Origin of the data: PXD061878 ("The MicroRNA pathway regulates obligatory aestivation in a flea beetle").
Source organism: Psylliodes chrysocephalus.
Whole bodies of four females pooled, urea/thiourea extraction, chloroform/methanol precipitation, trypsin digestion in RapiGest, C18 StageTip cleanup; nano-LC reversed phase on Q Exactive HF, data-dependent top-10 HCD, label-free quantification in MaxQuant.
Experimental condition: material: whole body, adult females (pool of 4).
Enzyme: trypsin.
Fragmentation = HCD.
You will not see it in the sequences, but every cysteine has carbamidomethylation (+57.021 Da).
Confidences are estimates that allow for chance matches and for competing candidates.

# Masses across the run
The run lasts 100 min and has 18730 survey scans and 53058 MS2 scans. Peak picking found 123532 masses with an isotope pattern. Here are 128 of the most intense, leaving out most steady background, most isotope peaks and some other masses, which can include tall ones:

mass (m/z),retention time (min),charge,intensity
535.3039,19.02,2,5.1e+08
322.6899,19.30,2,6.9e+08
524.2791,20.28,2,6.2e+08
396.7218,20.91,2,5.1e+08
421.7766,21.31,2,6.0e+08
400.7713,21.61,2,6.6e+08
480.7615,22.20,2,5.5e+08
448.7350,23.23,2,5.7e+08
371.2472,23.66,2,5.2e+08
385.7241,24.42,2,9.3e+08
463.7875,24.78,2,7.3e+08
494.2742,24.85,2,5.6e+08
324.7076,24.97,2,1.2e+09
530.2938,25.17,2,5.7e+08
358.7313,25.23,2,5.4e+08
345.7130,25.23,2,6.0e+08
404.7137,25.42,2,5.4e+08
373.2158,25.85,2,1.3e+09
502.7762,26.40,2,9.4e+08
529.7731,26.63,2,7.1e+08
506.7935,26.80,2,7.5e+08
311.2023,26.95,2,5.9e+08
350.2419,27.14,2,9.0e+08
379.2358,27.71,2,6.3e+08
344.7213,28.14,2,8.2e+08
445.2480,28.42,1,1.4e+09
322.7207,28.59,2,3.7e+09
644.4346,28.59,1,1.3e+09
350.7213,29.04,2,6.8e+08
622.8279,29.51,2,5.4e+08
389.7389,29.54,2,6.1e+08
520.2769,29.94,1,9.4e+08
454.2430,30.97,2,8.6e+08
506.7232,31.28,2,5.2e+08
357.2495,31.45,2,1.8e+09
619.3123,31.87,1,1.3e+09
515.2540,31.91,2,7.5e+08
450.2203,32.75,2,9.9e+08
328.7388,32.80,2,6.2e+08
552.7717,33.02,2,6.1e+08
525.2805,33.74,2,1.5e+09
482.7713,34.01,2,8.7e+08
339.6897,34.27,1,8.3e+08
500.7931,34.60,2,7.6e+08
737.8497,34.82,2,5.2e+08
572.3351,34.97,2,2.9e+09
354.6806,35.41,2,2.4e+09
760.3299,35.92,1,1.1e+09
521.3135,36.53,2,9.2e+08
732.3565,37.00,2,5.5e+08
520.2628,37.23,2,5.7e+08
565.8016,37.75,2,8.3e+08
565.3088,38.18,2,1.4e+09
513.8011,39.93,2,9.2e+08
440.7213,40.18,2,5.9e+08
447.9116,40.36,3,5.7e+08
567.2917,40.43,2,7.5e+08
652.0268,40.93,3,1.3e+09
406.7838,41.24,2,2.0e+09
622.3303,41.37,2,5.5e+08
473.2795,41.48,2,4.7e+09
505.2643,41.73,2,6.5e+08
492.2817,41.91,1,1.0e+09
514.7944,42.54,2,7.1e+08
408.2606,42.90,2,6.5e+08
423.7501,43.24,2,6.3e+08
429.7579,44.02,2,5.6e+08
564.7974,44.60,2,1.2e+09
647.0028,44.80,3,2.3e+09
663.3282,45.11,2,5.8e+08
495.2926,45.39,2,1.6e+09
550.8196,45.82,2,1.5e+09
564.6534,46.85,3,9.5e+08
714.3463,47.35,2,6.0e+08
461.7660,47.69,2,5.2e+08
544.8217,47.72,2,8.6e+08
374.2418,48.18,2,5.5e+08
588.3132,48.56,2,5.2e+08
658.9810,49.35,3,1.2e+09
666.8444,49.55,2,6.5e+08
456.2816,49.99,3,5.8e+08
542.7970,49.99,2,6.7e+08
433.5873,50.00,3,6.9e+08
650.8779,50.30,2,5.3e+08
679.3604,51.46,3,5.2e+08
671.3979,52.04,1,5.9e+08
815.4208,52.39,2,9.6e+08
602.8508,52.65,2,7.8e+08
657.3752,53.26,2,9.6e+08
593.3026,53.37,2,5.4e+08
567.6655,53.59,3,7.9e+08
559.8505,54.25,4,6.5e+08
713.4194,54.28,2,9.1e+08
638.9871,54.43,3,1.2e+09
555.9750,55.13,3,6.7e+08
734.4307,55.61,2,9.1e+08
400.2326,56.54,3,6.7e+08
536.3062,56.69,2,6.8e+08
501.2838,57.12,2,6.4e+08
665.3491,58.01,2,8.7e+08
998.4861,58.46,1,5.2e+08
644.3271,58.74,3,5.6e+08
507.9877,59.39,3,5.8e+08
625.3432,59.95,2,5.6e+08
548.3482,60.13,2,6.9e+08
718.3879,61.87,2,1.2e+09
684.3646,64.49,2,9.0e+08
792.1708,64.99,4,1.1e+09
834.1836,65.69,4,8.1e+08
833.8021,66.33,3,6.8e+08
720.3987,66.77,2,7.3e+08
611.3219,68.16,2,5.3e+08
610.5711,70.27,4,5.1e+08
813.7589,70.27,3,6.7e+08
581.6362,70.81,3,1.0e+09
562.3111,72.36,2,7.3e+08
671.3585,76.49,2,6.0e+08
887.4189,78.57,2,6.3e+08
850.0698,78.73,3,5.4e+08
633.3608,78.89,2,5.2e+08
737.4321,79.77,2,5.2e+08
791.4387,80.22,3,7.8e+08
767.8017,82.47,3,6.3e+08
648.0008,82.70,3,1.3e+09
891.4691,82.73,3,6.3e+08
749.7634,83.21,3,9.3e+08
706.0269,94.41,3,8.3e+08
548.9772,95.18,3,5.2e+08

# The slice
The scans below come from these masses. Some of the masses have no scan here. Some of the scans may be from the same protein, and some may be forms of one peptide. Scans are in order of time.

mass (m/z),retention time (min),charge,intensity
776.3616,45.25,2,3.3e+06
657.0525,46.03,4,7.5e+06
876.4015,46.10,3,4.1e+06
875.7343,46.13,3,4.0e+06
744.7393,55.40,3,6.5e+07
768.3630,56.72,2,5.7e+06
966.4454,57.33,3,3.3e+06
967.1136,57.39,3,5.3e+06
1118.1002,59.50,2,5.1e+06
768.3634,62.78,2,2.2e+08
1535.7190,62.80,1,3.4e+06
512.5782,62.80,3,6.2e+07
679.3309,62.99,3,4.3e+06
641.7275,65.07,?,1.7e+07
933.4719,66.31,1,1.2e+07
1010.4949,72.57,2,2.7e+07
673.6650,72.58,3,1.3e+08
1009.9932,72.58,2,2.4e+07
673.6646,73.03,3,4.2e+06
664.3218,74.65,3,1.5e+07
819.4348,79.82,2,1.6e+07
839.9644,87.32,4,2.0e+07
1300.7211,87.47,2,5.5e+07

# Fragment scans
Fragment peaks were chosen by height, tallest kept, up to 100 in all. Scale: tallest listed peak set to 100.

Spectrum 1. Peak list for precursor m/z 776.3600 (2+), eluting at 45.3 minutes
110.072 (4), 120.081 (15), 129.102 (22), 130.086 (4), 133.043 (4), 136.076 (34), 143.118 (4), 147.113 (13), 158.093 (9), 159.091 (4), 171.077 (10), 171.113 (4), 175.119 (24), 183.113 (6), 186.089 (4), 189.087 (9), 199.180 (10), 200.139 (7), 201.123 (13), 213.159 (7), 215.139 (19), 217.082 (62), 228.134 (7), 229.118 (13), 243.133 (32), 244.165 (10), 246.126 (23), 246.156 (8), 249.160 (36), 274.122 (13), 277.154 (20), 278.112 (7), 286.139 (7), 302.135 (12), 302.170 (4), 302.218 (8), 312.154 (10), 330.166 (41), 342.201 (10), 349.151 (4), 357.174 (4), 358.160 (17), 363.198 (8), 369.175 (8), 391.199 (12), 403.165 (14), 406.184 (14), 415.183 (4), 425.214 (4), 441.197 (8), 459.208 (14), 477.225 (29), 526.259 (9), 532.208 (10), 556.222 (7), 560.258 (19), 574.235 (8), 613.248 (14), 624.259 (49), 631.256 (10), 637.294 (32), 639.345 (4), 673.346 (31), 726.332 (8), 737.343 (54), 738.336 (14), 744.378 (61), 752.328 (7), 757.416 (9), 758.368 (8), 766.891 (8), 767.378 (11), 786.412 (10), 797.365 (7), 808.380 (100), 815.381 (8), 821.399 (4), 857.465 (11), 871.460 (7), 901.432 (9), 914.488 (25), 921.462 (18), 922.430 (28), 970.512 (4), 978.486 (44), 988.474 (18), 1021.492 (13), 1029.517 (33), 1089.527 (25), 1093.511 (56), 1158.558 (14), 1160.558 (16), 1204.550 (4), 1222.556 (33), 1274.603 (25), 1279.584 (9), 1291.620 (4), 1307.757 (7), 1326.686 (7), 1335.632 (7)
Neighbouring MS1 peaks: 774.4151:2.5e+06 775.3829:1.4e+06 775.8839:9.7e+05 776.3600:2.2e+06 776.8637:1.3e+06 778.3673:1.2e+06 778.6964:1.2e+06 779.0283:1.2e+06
Peak labels:
175.119: y1
246.156: y2
406.184: y3
477.225: y4
624.259: y5
737.343: y6
808.380: y7
921.462: y8
978.486: y9
1093.511: y10
1222.556: y11
1335.632: y12
217.082: b2
330.166: b3
459.208: b4
574.235: b5
631.256: b6
815.381: b8
158.093: y1-NH3
560.258: y5-CH4SO
673.346: y6-CH4SO
744.378: y7-CH4SO
857.465: y8-CH4SO
914.488: y9-CH4SO
1029.517: y10-CH4SO
1158.558: y11-CH4SO
1204.550: y11-H2O
312.154: b3-H2O
441.197: b4-H2O
556.222: b5-H2O
613.248: b6-H2O
726.332: b7-H2O
797.365: b8-H2O
189.087: a2
302.170: a3
143.118: int GL-CO
171.113: int GL
201.123: int DL-CO
215.139: int LE-CO
229.118: int DL
243.133: int LE
286.139: int DGL
357.174: int DGLA
358.160: int DLE
415.183: int LEDG
133.043: immonium C(cam)
Candidates:
* TDLEDGLAIM[Oxidation]ACAR: 99%
From: Uncharacterized protein (PSYICH_LOCUS2310, A0A9P0G453)

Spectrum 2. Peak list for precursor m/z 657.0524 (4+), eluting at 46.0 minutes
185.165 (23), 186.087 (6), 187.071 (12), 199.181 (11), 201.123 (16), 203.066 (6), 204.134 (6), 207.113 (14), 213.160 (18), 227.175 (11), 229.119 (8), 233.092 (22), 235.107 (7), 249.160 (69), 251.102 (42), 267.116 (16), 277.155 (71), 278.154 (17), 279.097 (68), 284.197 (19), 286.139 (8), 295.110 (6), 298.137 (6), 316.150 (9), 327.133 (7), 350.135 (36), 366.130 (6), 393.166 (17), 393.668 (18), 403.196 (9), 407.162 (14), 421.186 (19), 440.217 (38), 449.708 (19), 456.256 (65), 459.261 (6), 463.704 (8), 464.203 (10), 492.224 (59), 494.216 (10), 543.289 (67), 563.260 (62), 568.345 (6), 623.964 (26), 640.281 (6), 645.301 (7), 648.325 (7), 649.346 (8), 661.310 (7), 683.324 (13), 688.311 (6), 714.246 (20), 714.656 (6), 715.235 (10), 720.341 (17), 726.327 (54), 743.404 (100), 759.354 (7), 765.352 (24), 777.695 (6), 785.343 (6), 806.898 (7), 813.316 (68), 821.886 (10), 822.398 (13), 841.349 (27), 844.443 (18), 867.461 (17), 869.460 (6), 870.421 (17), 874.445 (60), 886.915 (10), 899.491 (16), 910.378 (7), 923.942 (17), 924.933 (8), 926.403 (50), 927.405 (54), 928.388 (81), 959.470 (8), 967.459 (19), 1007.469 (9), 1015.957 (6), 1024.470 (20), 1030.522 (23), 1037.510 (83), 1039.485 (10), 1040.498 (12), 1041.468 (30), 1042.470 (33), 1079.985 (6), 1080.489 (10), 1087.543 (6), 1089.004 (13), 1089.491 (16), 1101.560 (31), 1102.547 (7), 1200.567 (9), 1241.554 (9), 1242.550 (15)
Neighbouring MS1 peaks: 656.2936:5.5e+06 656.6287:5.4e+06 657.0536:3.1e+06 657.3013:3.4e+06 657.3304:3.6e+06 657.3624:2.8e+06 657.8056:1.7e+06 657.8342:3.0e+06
Peak labels:
278.154: y2
870.421: y8
1007.469: y9
765.352: y13^2+
821.886: y14^2+
923.942: y16^2+
967.459: y17^2+
645.301: y17^3+
1024.470: y18^2+
683.324: y18^3+
1089.004: y19^2+
726.327: y19^3+
759.354: y20^3+
279.097: b2
350.135: b3
688.311: y12-NH3^2+
886.915: y15-NH3^2+
1015.957: y18-NH3^2+
1079.985: y19-H2O^2+
1080.489: y19-NH3^2+
926.403: b17-H2O^2+
251.102: a2
286.139: int DAV
Candidates:
* YDAVENSGFIHQEQHGGFSMLMK: 99%
From: Uncharacterized protein (PSYICH_LOCUS2310, A0A9P0G453)

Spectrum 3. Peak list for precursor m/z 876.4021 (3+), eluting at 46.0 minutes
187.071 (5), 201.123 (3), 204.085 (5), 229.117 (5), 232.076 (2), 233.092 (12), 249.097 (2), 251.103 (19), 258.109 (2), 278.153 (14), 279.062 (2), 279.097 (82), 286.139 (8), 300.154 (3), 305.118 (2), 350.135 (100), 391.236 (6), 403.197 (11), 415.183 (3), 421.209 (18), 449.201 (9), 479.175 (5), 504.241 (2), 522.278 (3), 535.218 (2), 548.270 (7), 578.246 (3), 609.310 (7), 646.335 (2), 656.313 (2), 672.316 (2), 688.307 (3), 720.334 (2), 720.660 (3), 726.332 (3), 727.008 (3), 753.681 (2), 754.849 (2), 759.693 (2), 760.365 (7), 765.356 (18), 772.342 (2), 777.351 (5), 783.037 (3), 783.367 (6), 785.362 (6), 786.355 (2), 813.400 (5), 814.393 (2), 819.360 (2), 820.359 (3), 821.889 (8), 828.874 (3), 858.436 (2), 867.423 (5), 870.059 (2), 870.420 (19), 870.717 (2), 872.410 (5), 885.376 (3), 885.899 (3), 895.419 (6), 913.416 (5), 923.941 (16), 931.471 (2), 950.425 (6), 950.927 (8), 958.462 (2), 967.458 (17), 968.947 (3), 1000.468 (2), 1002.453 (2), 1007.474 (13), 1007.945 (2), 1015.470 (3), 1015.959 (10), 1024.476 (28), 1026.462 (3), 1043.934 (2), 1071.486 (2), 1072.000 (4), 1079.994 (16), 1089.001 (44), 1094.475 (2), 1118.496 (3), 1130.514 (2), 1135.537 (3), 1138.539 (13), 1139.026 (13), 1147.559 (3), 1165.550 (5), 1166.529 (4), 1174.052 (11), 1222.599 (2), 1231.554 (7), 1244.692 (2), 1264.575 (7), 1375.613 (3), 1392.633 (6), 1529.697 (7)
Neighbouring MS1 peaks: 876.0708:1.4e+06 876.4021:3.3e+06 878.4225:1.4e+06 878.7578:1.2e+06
Peak labels:
278.153: y2
391.236: y3
522.278: y4
609.310: y5
813.400: y7
870.420: y8
1007.474: y9
504.241: y9^2+
1135.537: y10
1264.575: y11
1392.633: y12
1529.697: y13
765.356: y13^2+
821.889: y14^2+
923.941: y16^2+
967.458: y17^2+
1024.476: y18^2+
1089.001: y19^2+
1138.539: y20^2+
1174.052: y21^2+
783.037: y21^3+
1231.554: y22^2+
279.097: b2
350.135: b3
449.201: b4
578.246: b5
1375.613: y12-NH3
688.307: y12-NH3^2+
1015.470: y18-H2O^2+
1015.959: y18-NH3^2+
1079.994: y19-H2O^2+
251.103: a2
421.209: a4
870.059: precursor-NH3^3+
187.071: int DA
201.123: int VE-CO
229.117: int VE
258.109: int QE
286.139: int DAV
300.154: int AVE
415.183: int DAVE
783.367: y21^3+ 13C
Candidates:
* YDAVENSGFIHQEQHGGFSMLMK selected as M+2: 99%
From: Uncharacterized protein (PSYICH_LOCUS2310, A0A9P0G453)

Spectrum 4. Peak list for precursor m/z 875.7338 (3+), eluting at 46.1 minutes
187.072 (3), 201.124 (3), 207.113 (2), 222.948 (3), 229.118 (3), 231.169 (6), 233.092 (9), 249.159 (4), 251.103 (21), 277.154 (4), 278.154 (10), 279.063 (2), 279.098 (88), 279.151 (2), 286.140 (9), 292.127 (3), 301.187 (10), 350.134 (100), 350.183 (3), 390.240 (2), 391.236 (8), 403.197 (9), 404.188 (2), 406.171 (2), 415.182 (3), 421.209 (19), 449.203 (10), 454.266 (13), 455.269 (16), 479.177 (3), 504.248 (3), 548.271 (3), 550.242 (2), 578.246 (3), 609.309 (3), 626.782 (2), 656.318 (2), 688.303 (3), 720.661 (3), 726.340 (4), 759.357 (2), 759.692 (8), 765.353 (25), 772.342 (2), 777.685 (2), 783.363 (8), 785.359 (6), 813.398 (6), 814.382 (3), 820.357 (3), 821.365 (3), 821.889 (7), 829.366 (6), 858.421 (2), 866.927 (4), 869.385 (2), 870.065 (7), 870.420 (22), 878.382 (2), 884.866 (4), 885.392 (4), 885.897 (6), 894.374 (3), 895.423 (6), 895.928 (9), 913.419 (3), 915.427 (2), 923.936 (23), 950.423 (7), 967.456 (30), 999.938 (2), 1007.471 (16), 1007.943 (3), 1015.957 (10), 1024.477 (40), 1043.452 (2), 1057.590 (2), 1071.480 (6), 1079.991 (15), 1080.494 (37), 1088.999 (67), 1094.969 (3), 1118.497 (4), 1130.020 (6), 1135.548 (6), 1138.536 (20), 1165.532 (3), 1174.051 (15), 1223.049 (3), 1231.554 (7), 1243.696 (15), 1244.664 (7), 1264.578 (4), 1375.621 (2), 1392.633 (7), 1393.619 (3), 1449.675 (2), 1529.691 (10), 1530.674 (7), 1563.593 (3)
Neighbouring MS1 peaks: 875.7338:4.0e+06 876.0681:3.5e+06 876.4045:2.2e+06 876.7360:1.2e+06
Same neutral mass as scan 2, at another charge and at about the same time. Recurring here: scan 2's y9, y13^2+, y14^2+, y16^2+, y17^2+, y18^2+, y19^2+ and y20^3+.
Peak labels:
278.154: y2
391.236: y3
609.309: y5
813.398: y7
870.420: y8
1007.471: y9
504.248: y9^2+
1135.548: y10
1264.578: y11
1392.633: y12
1529.691: y13
765.353: y13^2+
821.889: y14^2+
895.423: y15^2+
923.936: y16^2+
967.456: y17^2+
1024.477: y18^2+
1088.999: y19^2+
1138.536: y20^2+
759.357: y20^3+
1174.051: y21^2+
1231.554: y22^2+
279.098: b2
350.134: b3
449.203: b4
578.246: b5
878.382: b15^2+
1375.621: y12-NH3
688.303: y12-NH3^2+
915.427: y16-NH3^2+
1015.957: y18-NH3^2+
1079.991: y19-H2O^2+
1080.494: y19-NH3^2+
1130.020: y20-NH3^2+
1223.049: y22-NH3^2+
869.385: b15-H2O^2+
999.938: b18-H2O^2+
1043.452: b19-H2O^2+
251.103: a2
421.209: a4
870.065: precursor-NH3^3+
187.072: int DA
201.124: int VE-CO
229.118: int VE
286.140: int DAV
292.127: int SGF
406.171: int NSGF
415.182: int DAVE
895.928: y15^2+ 13C
Candidates:
* YDAVENSGFIHQEQHGGFSMLMK: 99%
From: Uncharacterized protein (PSYICH_LOCUS2310, A0A9P0G453)

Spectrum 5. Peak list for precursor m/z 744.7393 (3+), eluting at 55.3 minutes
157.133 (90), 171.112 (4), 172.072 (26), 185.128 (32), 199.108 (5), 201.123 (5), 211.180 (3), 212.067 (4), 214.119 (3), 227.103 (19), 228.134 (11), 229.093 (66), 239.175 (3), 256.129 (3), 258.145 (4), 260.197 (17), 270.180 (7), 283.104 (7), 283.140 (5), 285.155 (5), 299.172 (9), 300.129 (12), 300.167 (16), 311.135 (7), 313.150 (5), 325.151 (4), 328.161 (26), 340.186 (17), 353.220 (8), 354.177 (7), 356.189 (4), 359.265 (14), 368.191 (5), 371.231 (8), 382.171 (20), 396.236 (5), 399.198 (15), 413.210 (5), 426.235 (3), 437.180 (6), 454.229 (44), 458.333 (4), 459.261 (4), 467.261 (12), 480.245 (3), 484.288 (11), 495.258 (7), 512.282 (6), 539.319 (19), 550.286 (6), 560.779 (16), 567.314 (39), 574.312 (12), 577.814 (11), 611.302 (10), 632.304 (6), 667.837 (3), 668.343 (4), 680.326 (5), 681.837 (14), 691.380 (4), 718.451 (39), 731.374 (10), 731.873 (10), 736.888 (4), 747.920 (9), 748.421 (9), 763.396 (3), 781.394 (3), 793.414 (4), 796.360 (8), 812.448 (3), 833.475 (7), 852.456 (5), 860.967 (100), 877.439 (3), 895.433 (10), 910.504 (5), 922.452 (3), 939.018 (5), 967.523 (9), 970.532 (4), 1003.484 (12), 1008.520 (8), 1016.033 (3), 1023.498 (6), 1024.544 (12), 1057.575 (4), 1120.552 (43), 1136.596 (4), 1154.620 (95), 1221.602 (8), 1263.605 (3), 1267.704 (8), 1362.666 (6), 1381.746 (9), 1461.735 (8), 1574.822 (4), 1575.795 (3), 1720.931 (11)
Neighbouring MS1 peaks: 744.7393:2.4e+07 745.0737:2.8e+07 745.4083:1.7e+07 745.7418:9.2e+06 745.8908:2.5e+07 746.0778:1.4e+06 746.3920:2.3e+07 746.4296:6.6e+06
Peak labels:
260.197: y2
359.265: y3
458.333: y4
718.451: y6
833.475: y7
970.532: y8
1057.575: y9
1154.620: y10
577.814: y10^2+
1267.704: y11
1381.746: y12
691.380: y12^2+
747.920: y13^2+
812.448: y14^2+
1720.931: y15
860.967: y15^2+
910.504: y16^2+
939.018: y17^2+
967.523: y18^2+
1024.544: y19^2+
185.128: b2
299.172: b3
356.189: b4
413.210: b5
512.282: b6
852.456: y15-NH3^2+
1016.033: y19-NH3^2+
495.258: b6-NH3
157.133: a2
484.288: a6
172.072: int NG
199.108: int PE-CO
214.119: int GGV
227.103: int PE
228.134: int IN
229.093: int NGG
285.155: int ING
328.161: int NGGV
340.186: int PEL
437.180: int PSHD
454.229: int PELN
459.261: int PYVV
567.314: int PELNI
748.421: y13^2+ 13C
Candidates:
* AINGGVPELNIPSHDPYVVIK: 99%
From: Uncharacterized protein (PSYICH_LOCUS2310, A0A9P0G453)

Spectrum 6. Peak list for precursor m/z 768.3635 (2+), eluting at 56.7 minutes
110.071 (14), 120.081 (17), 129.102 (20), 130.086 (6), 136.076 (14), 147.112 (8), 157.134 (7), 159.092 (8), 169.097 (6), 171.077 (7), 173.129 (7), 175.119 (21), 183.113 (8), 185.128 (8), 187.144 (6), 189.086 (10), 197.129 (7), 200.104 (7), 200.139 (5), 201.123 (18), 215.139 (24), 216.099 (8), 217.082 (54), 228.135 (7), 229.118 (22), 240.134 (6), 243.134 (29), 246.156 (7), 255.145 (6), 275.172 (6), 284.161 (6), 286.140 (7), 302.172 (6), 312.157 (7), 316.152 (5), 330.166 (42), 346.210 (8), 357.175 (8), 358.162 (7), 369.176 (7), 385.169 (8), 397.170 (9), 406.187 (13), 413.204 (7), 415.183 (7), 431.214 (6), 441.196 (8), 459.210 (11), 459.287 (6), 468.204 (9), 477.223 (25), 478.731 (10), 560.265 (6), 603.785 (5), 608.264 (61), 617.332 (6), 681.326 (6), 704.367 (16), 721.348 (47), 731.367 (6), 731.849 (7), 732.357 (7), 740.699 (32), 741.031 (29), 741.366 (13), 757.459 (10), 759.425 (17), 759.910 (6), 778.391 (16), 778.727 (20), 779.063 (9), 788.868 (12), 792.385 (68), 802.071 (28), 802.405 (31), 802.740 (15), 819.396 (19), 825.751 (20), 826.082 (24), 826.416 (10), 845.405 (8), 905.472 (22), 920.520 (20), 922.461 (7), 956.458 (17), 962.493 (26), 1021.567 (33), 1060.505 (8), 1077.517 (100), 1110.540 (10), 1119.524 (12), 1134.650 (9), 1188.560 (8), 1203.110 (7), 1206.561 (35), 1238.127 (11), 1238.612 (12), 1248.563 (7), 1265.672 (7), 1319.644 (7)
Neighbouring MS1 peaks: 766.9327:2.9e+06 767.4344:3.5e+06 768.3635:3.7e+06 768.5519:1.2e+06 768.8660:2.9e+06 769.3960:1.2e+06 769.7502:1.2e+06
Against scan 1, the neutral mass is about 15.99 Da lighter. The peaks in common include scan 1's b2, b3, b4, y1, y2, y3 and y4. Moved by the same mass: scan 1's y5 to 608.264, y6 to 721.348, y7 to 792.385, y8 to 905.472, y9 to 962.493.
Peak labels:
175.119: y1
246.156: y2
406.187: y3
477.223: y4
608.264: y5
721.348: y6
792.385: y7
905.472: y8
962.493: y9
1077.517: y10
1206.561: y11
603.785: y11^2+
1319.644: y12
217.082: b2
330.166: b3
459.210: b4
1188.560: y11-H2O
312.157: b3-H2O
441.196: b4-H2O
189.086: a2
302.172: a3
431.214: a4
286.140: int DGL
357.175: int DGLA
358.162: int DLE
415.183: int LEDG
Candidates:
* TDLEDGLAIMACAR: 99%
From: Uncharacterized protein (PSYICH_LOCUS2310, A0A9P0G453)

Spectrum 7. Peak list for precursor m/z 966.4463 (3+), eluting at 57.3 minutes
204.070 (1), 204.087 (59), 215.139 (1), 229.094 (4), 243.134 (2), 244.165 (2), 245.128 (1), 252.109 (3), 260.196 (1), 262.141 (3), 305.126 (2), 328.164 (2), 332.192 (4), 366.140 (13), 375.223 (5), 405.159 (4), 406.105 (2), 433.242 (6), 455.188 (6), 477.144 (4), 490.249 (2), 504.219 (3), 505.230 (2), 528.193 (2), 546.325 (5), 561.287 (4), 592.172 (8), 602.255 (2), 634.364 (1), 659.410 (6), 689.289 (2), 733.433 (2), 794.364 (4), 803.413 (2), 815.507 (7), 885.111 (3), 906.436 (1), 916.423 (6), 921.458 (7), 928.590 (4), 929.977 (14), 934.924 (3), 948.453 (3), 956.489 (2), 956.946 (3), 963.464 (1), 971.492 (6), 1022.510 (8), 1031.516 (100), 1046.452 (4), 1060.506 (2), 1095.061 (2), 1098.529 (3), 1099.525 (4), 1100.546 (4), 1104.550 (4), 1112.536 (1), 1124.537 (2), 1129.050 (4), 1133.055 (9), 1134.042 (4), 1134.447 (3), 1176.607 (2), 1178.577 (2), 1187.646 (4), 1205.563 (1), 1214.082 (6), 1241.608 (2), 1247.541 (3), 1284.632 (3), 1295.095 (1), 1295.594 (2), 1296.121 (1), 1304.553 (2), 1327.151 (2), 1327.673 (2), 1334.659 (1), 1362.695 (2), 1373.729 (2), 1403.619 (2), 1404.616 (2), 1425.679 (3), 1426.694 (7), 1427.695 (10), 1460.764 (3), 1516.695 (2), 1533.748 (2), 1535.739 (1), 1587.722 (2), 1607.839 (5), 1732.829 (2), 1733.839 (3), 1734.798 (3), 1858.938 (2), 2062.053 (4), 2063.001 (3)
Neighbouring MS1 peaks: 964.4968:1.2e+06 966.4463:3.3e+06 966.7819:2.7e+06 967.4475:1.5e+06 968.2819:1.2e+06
Peak labels:
332.192: y3
433.242: y4
546.325: y5
659.410: y6
815.507: y8
928.590: y9
1187.646: y12
1373.729: y13
1460.764: y14
1607.839: y15
252.109: b2
1426.694: b13
1295.594: b12-H2O
204.087: HexNAc
366.140: HexHexNAc
528.193: Hex2HexNAc
929.977: Y0^2+
1031.516: Y1^2+
1104.550: Y1+Fuc^2+
1133.055: Y2^2+
1214.082: Y3^2+
1295.095: Y4^2+
1858.938: Y0
2062.053: Y1
215.139: int LT
1427.695: b13 13C
Candidates:
* HN[Glycan:HexNAc2Hex3Fuc1]FSWSGDIGVLLTNAK: 90%
From: Uncharacterized protein (PSYICH_LOCUS2310, A0A9P0G453)

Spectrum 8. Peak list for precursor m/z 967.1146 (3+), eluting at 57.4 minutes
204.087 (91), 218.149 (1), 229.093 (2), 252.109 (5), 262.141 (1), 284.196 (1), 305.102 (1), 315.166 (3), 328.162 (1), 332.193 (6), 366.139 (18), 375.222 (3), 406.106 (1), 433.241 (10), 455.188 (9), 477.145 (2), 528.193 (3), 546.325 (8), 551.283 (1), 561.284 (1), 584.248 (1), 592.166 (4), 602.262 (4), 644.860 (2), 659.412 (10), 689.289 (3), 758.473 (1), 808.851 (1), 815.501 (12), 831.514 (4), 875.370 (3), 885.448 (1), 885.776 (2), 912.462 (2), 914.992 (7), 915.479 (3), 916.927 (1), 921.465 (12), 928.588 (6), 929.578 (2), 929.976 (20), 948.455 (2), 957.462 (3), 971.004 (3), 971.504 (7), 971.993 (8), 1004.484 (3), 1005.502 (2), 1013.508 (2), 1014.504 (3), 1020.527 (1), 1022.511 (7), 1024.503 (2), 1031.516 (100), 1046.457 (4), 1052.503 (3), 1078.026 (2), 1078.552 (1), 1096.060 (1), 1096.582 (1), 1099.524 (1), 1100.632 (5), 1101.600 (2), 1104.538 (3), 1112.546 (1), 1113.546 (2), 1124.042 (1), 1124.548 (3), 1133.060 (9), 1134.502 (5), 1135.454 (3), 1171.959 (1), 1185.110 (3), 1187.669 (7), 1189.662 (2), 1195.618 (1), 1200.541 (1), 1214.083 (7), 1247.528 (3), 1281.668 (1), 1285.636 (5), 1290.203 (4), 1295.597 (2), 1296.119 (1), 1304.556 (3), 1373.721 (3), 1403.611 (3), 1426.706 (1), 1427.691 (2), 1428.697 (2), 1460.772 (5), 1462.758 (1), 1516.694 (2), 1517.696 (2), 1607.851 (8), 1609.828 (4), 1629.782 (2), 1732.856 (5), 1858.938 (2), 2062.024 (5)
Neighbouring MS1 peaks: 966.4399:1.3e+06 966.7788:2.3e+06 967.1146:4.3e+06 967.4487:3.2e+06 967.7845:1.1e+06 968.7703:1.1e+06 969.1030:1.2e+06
Peak labels:
218.149: y2
332.193: y3
433.241: y4
546.325: y5
659.412: y6
758.473: y7
815.501: y8
928.588: y9
1100.632: y11
1187.669: y12
1373.721: y13
1460.772: y14
1607.851: y15
252.109: b2
1200.541: b11
1426.706: b13
315.166: y3-NH3
1295.597: b12-H2O
204.087: HexNAc
366.139: HexHexNAc
528.193: Hex2HexNAc
929.976: Y0^2+
1031.516: Y1^2+
1104.538: Y1+Fuc^2+
1133.060: Y2^2+
1214.083: Y3^2+
1858.938: Y0
2062.024: Y1
Candidates:
* HN[Glycan:HexNAc2Hex3Fuc1]FSWSGDIGVLLTNAK selected as M+2: 90%
From: Uncharacterized protein (PSYICH_LOCUS2310, A0A9P0G453)

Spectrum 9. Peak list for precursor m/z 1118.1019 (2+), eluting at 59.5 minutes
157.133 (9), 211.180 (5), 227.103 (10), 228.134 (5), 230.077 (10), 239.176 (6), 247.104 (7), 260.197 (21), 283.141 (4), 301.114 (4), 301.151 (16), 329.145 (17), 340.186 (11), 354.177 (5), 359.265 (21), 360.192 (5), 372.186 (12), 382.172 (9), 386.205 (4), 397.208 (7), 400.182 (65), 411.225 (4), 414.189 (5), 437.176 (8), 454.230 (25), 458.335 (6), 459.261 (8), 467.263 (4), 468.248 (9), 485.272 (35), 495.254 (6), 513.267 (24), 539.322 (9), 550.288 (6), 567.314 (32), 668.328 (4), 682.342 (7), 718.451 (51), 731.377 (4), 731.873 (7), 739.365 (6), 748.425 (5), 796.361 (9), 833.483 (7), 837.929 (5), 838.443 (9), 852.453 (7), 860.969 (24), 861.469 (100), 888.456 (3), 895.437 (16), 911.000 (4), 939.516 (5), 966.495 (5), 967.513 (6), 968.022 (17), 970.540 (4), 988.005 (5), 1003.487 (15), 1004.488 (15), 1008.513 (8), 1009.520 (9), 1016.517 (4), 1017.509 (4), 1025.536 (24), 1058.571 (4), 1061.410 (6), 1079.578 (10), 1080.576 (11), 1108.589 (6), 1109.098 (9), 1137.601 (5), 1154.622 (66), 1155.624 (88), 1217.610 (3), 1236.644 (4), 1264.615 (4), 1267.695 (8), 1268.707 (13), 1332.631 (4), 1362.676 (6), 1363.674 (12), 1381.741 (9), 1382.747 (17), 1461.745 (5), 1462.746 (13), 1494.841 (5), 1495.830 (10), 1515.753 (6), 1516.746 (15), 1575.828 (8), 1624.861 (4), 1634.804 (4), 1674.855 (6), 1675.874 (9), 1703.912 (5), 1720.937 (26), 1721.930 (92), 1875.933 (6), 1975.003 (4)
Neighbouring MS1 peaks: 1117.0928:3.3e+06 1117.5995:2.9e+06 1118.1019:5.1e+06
Peak labels:
260.197: y2
359.265: y3
458.335: y4
718.451: y6
833.483: y7
970.540: y8
1154.622: y10
1267.695: y11
1381.741: y12
1494.841: y13
1720.937: y15
860.969: y15^2+
967.513: y18^2+
513.267: b6
739.365: b8
852.453: b9
966.495: b10
1079.578: b11
1515.753: b15
1137.601: y10-NH3
1703.912: y15-NH3
1016.517: y19-NH3^2+
495.254: b6-H2O
157.133: a2
485.272: a6
1108.589: precursor-NH3^2+
230.077: int N[Deamidated]GG
329.145: int N[Deamidated]GGV
340.186: int PEL
360.192: int PYV
437.176: int PSHD
454.230: int PELN
459.261: int PYVV
567.314: int PELNI
861.469: y15^2+ 13C
968.022: y18^2+ 13C
1080.576: b11 13C
1109.098: precursor-NH3^2+ 13C
1155.624: y10 13C
1268.707: y11 13C
1382.747: y12 13C
1516.746: b15 13C
1721.930: y15 13C
Candidates:
* AIN[Deamidated]GGVPELNIPSHDPYVVIK selected as M+2: 90%
From: Uncharacterized protein (PSYICH_LOCUS2310, A0A9P0G453)

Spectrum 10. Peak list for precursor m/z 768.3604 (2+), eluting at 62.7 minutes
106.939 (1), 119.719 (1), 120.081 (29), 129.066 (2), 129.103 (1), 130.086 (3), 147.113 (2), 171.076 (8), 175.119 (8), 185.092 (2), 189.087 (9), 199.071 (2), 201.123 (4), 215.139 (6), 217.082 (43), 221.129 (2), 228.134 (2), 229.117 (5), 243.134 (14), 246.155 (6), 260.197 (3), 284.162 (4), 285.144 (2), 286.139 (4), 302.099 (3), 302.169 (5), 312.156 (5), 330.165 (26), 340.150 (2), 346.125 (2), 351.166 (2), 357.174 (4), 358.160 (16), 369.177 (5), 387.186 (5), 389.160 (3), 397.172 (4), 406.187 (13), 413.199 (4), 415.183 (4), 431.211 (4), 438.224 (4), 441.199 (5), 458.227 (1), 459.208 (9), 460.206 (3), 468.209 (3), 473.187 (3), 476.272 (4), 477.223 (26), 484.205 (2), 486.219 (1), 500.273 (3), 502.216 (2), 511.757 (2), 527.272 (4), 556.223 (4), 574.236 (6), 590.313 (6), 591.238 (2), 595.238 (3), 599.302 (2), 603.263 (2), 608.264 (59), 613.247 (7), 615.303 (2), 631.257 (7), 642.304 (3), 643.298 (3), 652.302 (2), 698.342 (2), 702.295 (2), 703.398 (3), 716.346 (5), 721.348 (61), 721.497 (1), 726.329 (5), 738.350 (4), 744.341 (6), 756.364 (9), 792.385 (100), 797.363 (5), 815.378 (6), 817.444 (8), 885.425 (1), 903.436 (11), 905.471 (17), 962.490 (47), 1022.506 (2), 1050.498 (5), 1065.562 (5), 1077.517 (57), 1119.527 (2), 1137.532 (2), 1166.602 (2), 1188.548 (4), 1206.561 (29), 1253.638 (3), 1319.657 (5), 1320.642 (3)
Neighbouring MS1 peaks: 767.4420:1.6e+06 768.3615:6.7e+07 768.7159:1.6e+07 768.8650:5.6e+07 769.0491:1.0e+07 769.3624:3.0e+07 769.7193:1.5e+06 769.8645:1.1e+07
Same precursor as scan 6, but 6 min later. Shared peaks include that scan's y4, y5, y6, y7, y8, y9, y10 and y11.
Peak labels:
175.119: y1
246.155: y2
406.187: y3
477.223: y4
608.264: y5
721.348: y6
792.385: y7
905.471: y8
962.490: y9
1077.517: y10
1206.561: y11
217.082: b2
330.165: b3
459.208: b4
574.236: b5
631.257: b6
744.341: b7
815.378: b8
389.160: y3-NH3
591.238: y5-NH3
1188.548: y11-H2O
199.071: b2-H2O
312.156: b3-H2O
441.199: b4-H2O
556.223: b5-H2O
613.247: b6-H2O
726.329: b7-H2O
797.363: b8-H2O
189.087: a2
302.169: a3
431.211: a4
603.263: a6
716.346: a7
201.123: int DL-CO
215.139: int LE-CO
229.117: int DL
243.134: int LE
286.139: int DGL
302.099: int EDG
340.150: int DLE-H2O
357.174: int DGLA
358.160: int DLE
415.183: int LEDG
473.187: int DLED
Candidates:
* TDLEDGLAIMACAR: 99%
From: Uncharacterized protein (PSYICH_LOCUS2310, A0A9P0G453)

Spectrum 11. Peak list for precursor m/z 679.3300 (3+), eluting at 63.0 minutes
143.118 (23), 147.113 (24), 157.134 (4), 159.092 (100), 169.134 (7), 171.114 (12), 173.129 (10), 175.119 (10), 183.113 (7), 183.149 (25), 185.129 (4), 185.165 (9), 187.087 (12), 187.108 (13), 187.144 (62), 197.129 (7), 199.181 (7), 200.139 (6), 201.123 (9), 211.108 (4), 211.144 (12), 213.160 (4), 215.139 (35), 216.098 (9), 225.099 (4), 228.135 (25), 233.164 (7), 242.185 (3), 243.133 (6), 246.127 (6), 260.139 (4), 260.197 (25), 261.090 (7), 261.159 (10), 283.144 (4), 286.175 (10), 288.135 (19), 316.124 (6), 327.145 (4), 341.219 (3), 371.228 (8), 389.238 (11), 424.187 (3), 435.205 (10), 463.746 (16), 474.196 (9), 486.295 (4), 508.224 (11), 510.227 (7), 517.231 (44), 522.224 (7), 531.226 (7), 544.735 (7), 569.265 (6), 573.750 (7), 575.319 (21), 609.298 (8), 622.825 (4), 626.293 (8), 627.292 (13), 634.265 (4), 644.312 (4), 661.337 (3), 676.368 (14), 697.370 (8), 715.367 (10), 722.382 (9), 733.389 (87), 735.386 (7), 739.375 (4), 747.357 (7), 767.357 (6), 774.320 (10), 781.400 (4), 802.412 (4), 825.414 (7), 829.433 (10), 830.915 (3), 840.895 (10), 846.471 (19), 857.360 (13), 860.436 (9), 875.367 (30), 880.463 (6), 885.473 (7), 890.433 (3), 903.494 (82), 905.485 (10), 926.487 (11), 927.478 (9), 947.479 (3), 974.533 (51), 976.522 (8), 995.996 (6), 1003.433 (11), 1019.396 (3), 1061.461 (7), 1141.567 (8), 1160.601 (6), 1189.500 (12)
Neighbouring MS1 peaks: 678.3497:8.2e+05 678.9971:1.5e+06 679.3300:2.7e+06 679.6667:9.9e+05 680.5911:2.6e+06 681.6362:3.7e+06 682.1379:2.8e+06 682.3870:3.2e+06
Peak labels:
147.113: y1
260.197: y2
389.238: y3
575.319: y4
676.368: y5
733.389: y6
846.471: y7
903.494: y8
974.533: y9
1160.601: y10
228.135: b2
627.292: b5
774.320: b6
875.367: b7
1061.461: b8
531.226: b8^2+
1189.500: b10
242.185: y2-H2O
371.228: y3-H2O
885.473: y8-H2O
622.825: y11-NH3^2+
211.108: b2-NH3
857.360: b7-H2O
522.224: b8-H2O^2+
200.139: a2
143.118: int GL-CO
171.114: int GL
215.139: int EL-CO
243.133: int EL
260.139: int TW-CO
288.135: int TW
474.196: int GTWE
159.092: immonium W
Candidates:
* INFHDM[Oxidation]TWAGLGTWELK selected as M+1: 99%
From: Uncharacterized protein (PSYICH_LOCUS2310, A0A9P0G453)

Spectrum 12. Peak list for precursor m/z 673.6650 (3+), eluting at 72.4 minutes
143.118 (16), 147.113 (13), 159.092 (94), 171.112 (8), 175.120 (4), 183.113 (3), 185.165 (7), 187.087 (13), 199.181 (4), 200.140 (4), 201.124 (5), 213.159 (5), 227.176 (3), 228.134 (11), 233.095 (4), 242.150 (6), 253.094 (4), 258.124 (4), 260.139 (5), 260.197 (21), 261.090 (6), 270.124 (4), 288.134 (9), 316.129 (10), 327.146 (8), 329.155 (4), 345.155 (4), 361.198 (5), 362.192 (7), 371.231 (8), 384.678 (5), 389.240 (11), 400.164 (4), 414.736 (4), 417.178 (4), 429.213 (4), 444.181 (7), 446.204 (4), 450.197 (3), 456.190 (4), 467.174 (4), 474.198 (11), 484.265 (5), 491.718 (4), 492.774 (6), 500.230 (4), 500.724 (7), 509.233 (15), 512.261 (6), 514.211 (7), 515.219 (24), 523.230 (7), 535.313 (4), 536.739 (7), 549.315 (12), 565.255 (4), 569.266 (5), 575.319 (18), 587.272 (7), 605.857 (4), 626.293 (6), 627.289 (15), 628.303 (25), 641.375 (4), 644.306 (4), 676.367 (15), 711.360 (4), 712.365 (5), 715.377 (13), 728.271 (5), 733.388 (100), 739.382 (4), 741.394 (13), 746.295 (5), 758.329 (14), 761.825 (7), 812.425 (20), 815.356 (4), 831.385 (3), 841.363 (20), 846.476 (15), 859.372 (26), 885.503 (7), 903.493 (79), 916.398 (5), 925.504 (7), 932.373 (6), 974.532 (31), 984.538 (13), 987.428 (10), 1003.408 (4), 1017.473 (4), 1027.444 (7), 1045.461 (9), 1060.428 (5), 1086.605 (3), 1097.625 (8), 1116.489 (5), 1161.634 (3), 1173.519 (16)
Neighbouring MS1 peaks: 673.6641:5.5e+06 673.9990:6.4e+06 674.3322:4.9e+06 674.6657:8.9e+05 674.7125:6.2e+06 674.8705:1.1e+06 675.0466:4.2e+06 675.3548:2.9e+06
Peak labels:
147.113: y1
260.197: y2
389.240: y3
575.319: y4
676.367: y5
733.388: y6
846.476: y7
903.493: y8
974.532: y9
228.134: b2
512.261: b4
627.289: b5
758.329: b6
859.372: b7
1045.461: b8
523.230: b8^2+
1116.489: b9
1173.519: b10
371.231: y3-H2O
715.377: y6-H2O
414.736: y7-H2O^2+
841.363: b7-H2O
1027.444: b8-H2O
200.140: a2
484.265: a4
831.385: a7
143.118: int GL-CO
171.112: int GL
233.095: int MT
242.150: int AGL
253.094: int HD
258.124: int WA
260.139: int TW-CO
270.124: int TW-H2O
288.134: int TW
316.129: int WE
327.146: int GTW-H2O
345.155: int GTW
400.164: int FHD
417.178: int TWE
429.213: int WEL
474.198: int GTWE
159.092: immonium W
Candidates:
* INFHDMTWAGLGTWELK: 99%
From: Uncharacterized protein (PSYICH_LOCUS2310, A0A9P0G453)

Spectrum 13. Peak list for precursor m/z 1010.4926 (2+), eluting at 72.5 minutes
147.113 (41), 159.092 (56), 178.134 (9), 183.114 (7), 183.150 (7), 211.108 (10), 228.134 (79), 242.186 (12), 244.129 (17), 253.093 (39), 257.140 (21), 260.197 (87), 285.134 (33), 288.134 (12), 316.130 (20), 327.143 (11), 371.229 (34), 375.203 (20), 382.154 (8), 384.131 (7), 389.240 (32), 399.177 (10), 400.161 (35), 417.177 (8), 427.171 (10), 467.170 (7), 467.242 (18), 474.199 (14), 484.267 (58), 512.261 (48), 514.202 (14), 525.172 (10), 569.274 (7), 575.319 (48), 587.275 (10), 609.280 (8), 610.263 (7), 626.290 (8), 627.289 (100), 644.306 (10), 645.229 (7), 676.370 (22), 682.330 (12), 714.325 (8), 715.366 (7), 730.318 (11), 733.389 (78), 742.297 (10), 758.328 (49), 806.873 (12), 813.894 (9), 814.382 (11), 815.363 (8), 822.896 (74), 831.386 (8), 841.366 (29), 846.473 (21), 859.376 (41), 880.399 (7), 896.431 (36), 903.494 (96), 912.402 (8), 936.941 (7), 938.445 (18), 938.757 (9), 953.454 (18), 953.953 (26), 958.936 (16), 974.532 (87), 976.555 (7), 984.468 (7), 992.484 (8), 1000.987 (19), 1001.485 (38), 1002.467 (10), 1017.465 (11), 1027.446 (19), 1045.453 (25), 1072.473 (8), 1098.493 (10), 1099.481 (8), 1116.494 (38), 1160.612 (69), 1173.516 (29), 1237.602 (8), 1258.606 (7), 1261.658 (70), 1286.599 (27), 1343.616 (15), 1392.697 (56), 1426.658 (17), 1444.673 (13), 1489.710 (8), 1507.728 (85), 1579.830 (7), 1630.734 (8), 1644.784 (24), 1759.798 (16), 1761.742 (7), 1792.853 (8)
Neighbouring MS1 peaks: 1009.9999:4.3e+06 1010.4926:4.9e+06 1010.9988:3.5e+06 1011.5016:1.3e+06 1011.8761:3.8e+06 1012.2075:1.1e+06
Peak labels:
147.113: y1
260.197: y2
389.240: y3
575.319: y4
676.370: y5
733.389: y6
846.473: y7
903.494: y8
974.532: y9
1160.612: y10
1261.658: y11
1392.697: y12
1507.728: y13
1644.784: y14
822.896: y14^2+
896.431: y15^2+
953.454: y16^2+
228.134: b2
375.203: b3
512.261: b4
627.289: b5
758.328: b6
859.376: b7
1045.453: b8
1116.494: b9
1173.516: b10
1286.599: b11
1343.616: b12
1444.673: b13
1630.734: b14
1759.798: b15
880.399: b15^2+
936.941: b16^2+
242.186: y2-H2O
371.229: y3-H2O
1489.710: y13-H2O
813.894: y14-H2O^2+
814.382: y14-NH3^2+
211.108: b2-NH3
609.280: b5-H2O
610.263: b5-NH3
841.366: b7-H2O
1027.446: b8-H2O
1098.493: b9-H2O
1426.658: b13-H2O
714.325: b13-NH3^2+
806.873: b14-H2O^2+
484.267: a4
831.386: a7
1017.465: a8
1258.606: a11
1000.987: precursor-H2O^2+
1001.485: precursor-NH3^2+
253.093: int HD
257.140: int FH-CO
285.134: int FH
288.134: int TW
316.130: int WE
384.131: int HDM
399.177: int NFH
400.161: int FHD
417.177: int TWE
474.199: int GTWE
514.202: int NFHD
159.092: immonium W
953.953: y16^2+ 13C
Candidates:
* INFHDMTWAGLGTWELK selected as M+1: 99%
From: Uncharacterized protein (PSYICH_LOCUS2310, A0A9P0G453)

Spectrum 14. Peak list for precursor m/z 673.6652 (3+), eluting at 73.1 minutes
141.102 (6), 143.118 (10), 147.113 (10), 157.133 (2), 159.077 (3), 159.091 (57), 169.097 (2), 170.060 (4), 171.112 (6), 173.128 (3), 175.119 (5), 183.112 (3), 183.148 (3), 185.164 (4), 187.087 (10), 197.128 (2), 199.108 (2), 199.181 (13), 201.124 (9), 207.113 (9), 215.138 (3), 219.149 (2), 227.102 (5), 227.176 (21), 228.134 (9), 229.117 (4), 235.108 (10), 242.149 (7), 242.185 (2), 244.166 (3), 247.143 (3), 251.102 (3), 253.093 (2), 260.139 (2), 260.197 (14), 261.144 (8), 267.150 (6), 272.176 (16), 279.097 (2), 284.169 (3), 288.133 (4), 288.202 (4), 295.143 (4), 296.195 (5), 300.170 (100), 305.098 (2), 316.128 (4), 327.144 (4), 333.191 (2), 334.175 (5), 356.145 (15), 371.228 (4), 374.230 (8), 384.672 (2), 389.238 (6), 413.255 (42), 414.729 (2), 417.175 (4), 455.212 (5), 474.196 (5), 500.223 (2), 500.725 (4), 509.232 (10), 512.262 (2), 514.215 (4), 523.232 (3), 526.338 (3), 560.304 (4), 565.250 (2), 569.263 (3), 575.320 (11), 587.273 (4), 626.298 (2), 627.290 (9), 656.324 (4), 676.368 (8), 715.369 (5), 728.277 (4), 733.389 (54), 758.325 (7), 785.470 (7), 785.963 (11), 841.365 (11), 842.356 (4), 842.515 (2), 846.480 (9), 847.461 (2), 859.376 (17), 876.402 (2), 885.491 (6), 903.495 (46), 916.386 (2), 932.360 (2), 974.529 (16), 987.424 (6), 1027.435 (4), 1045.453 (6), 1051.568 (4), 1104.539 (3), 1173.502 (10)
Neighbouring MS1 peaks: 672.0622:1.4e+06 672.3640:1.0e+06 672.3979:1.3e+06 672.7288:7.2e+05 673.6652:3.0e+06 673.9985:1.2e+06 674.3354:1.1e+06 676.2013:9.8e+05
Same precursor as scan 12. Shared peaks include scan 12's y2, y3, y4, y5, y6, y7, y8 and y9.
Peak labels:
147.113: y1
260.197: y2
389.238: y3
575.320: y4
676.368: y5
733.389: y6
846.480: y7
903.495: y8
974.529: y9
228.134: b2
512.262: b4
627.290: b5
758.325: b6
859.376: b7
1045.453: b8
523.232: b8^2+
1173.502: b10
242.185: y2-H2O
371.228: y3-H2O
715.369: y6-H2O
414.729: y7-H2O^2+
885.491: y8-H2O
841.365: b7-H2O
842.356: b7-NH3
1027.435: b8-H2O
242.149: int AGL
417.175: int TWE
474.196: int GTWE
159.091: immonium W
Candidates:
* INFHDMTWAGLGTWELK: 99%
From: Uncharacterized protein (PSYICH_LOCUS2310, A0A9P0G453)

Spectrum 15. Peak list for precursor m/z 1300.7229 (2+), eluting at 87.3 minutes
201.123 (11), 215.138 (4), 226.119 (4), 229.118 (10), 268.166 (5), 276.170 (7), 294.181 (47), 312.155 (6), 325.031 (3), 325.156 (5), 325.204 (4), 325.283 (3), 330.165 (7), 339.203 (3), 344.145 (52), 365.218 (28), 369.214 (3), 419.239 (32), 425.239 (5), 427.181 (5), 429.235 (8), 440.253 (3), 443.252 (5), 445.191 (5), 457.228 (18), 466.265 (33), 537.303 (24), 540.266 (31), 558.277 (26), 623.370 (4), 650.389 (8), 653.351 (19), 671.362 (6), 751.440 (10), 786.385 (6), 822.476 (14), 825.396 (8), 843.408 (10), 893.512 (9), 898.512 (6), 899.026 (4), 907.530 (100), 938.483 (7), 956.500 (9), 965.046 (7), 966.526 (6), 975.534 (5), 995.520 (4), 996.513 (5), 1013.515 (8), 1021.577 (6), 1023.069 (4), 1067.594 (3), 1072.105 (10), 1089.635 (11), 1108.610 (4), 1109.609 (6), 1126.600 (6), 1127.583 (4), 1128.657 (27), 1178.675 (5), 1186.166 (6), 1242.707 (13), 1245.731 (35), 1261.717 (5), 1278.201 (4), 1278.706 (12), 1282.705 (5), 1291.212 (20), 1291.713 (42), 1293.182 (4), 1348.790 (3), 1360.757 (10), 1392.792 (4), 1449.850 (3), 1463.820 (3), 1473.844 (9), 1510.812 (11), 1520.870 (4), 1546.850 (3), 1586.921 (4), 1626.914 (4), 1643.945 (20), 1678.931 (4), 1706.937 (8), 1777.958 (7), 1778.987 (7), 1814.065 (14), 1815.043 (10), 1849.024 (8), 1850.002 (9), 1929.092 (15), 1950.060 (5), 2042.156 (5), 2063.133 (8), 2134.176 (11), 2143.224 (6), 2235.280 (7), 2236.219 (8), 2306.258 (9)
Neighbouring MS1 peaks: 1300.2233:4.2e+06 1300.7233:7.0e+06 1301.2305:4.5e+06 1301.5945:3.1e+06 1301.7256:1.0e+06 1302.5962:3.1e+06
Peak labels:
294.181: y2
365.218: y3
466.265: y4
537.303: y5
650.389: y6
751.440: y7
822.476: y8
893.512: y9
1089.635: y11
1245.731: y12
623.370: y12^2+
1360.757: y13
1473.844: y14
1586.921: y15
1643.945: y16
1814.065: y18
907.530: y18^2+
1929.092: y19
965.046: y19^2+
2042.156: y20
1021.577: y20^2+
2143.224: y21
1072.105: y21^2+
1128.657: y22^2+
1186.166: y23^2+
1242.707: y24^2+
229.118: b2
344.145: b3
457.228: b4
558.277: b5
671.362: b6
786.385: b7
843.408: b8
956.500: b9
1013.515: b10
1126.600: b11
1510.812: b14
1706.937: b16
1777.958: b17
1849.024: b18
1950.060: b19
975.534: b19^2+
2063.133: b20
2134.176: b21
1067.594: b21^2+
2306.258: b23
276.170: y2-H2O
1626.914: y16-NH3
898.512: y18-H2O^2+
899.026: y18-NH3^2+
540.266: b5-H2O
653.351: b6-H2O
825.396: b8-H2O
938.483: b9-H2O
966.526: b19-H2O^2+
1023.069: b20-H2O^2+
1109.609: b22-NH3^2+
201.123: a2
429.235: a4
1678.931: a16
1291.212: precursor-H2O^2+
1291.713: precursor-NH3^2+
215.138: int IT
268.166: int PVA
312.155: int DIT-H2O
330.165: int DIT
339.203: int PVAA
440.253: int PVAAT
443.252: int LDIT
Candidates:
* DLDITIDGLGLIDRPVAATLATAFK selected as M+1: 99%
From: Uncharacterized protein (PSYICH_LOCUS2310, A0A9P0G453)

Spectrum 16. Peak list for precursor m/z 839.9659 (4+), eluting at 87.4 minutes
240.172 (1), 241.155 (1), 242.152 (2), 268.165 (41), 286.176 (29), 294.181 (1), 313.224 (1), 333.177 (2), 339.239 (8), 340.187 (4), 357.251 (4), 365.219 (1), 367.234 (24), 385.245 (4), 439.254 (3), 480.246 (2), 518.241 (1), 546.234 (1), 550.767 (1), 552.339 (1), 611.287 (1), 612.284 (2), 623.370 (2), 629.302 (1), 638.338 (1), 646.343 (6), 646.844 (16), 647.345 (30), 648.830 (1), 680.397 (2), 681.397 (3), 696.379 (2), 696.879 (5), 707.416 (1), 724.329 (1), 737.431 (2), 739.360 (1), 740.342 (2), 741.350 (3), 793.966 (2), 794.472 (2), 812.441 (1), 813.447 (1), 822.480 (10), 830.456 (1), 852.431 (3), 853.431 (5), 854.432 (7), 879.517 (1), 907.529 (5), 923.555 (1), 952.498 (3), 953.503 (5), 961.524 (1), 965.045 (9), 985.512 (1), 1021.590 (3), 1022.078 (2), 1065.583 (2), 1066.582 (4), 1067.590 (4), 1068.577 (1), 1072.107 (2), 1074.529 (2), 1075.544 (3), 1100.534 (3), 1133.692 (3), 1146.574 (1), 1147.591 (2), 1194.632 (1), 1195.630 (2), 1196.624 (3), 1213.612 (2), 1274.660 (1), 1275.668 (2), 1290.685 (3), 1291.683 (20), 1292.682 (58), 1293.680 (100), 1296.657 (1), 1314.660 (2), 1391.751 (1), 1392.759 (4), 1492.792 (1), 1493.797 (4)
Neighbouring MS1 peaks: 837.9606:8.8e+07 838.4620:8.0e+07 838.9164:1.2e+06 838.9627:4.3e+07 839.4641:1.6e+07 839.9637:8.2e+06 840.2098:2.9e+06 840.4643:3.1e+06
Peak labels:
294.181: y2
365.219: y3
822.480: y8
623.370: y12^2+
737.431: y14^2+
793.966: y15^2+
907.529: y18^2+
965.045: y19^2+
1021.590: y20^2+
681.397: y20^3+
1072.107: y21^2+
629.302: b5
985.512: b8
1100.534: b9
550.767: b9^2+
1213.612: b10
1314.660: b11
1291.683: y25-NH3^2+
611.287: b5-H2O
1296.657: b11-H2O
648.830: b11-H2O^2+
794.472: y15^2+ 13C
Candidates:
* IDWDVKDLDITIDGLGLIDRPVAATLATAFK selected as M+1: 90%
From: Uncharacterized protein (PSYICH_LOCUS2310, A0A9P0G453)

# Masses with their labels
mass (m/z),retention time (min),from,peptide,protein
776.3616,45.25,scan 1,TDLEDGLAIM[Oxidation]ACAR,Uncharacterized protein (A0A9P0G453)
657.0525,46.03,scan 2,YDAVENSGFIHQEQHGGFSMLMK,Uncharacterized protein (A0A9P0G453)
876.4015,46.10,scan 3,YDAVENSGFIHQEQHGGFSMLMK selected as M+2,Uncharacterized protein (A0A9P0G453)
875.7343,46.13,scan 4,YDAVENSGFIHQEQHGGFSMLMK,Uncharacterized protein (A0A9P0G453)
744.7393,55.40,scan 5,AINGGVPELNIPSHDPYVVIK,Uncharacterized protein (A0A9P0G453)
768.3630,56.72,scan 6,TDLEDGLAIMACAR,Uncharacterized protein (A0A9P0G453)
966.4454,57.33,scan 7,HN[Glycan:HexNAc2Hex3Fuc1]FSWSGDIGVLLTNAK,Uncharacterized protein (A0A9P0G453)
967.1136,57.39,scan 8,HN[Glycan:HexNAc2Hex3Fuc1]FSWSGDIGVLLTNAK selected as M+2,Uncharacterized protein (A0A9P0G453)
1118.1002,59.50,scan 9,AIN[Deamidated]GGVPELNIPSHDPYVVIK selected as M+2,Uncharacterized protein (A0A9P0G453)
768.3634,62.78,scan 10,TDLEDGLAIMACAR,Uncharacterized protein (A0A9P0G453)
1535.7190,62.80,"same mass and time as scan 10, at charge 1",TDLEDGLAIMACAR,Uncharacterized protein (A0A9P0G453)
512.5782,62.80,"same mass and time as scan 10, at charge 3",TDLEDGLAIMACAR,Uncharacterized protein (A0A9P0G453)
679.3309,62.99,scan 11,INFHDM[Oxidation]TWAGLGTWELK selected as M+1,Uncharacterized protein (A0A9P0G453)
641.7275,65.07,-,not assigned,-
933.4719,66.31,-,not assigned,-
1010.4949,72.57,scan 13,INFHDMTWAGLGTWELK selected as M+1,Uncharacterized protein (A0A9P0G453)
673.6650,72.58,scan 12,INFHDMTWAGLGTWELK,Uncharacterized protein (A0A9P0G453)
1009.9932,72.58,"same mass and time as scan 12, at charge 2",INFHDMTWAGLGTWELK,Uncharacterized protein (A0A9P0G453)
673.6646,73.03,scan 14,INFHDMTWAGLGTWELK,Uncharacterized protein (A0A9P0G453)
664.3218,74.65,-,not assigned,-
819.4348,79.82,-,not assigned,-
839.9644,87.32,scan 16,IDWDVKDLDITIDGLGLIDRPVAATLATAFK selected as M+1,Uncharacterized protein (A0A9P0G453)
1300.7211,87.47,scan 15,DLDITIDGLGLIDRPVAATLATAFK selected as M+1,Uncharacterized protein (A0A9P0G453)

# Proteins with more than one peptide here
- Scans 1, 2, 3, 4, 5, 6, 7, 8, 9, 10, 11, 12, 13, 14, 15 and 16: 7 peptides of Uncharacterized protein (PSYICH_LOCUS2310, A0A9P0G453). These scans cover residues 19-32, 34-88, 117-139 and 165-195 of its 242 residues.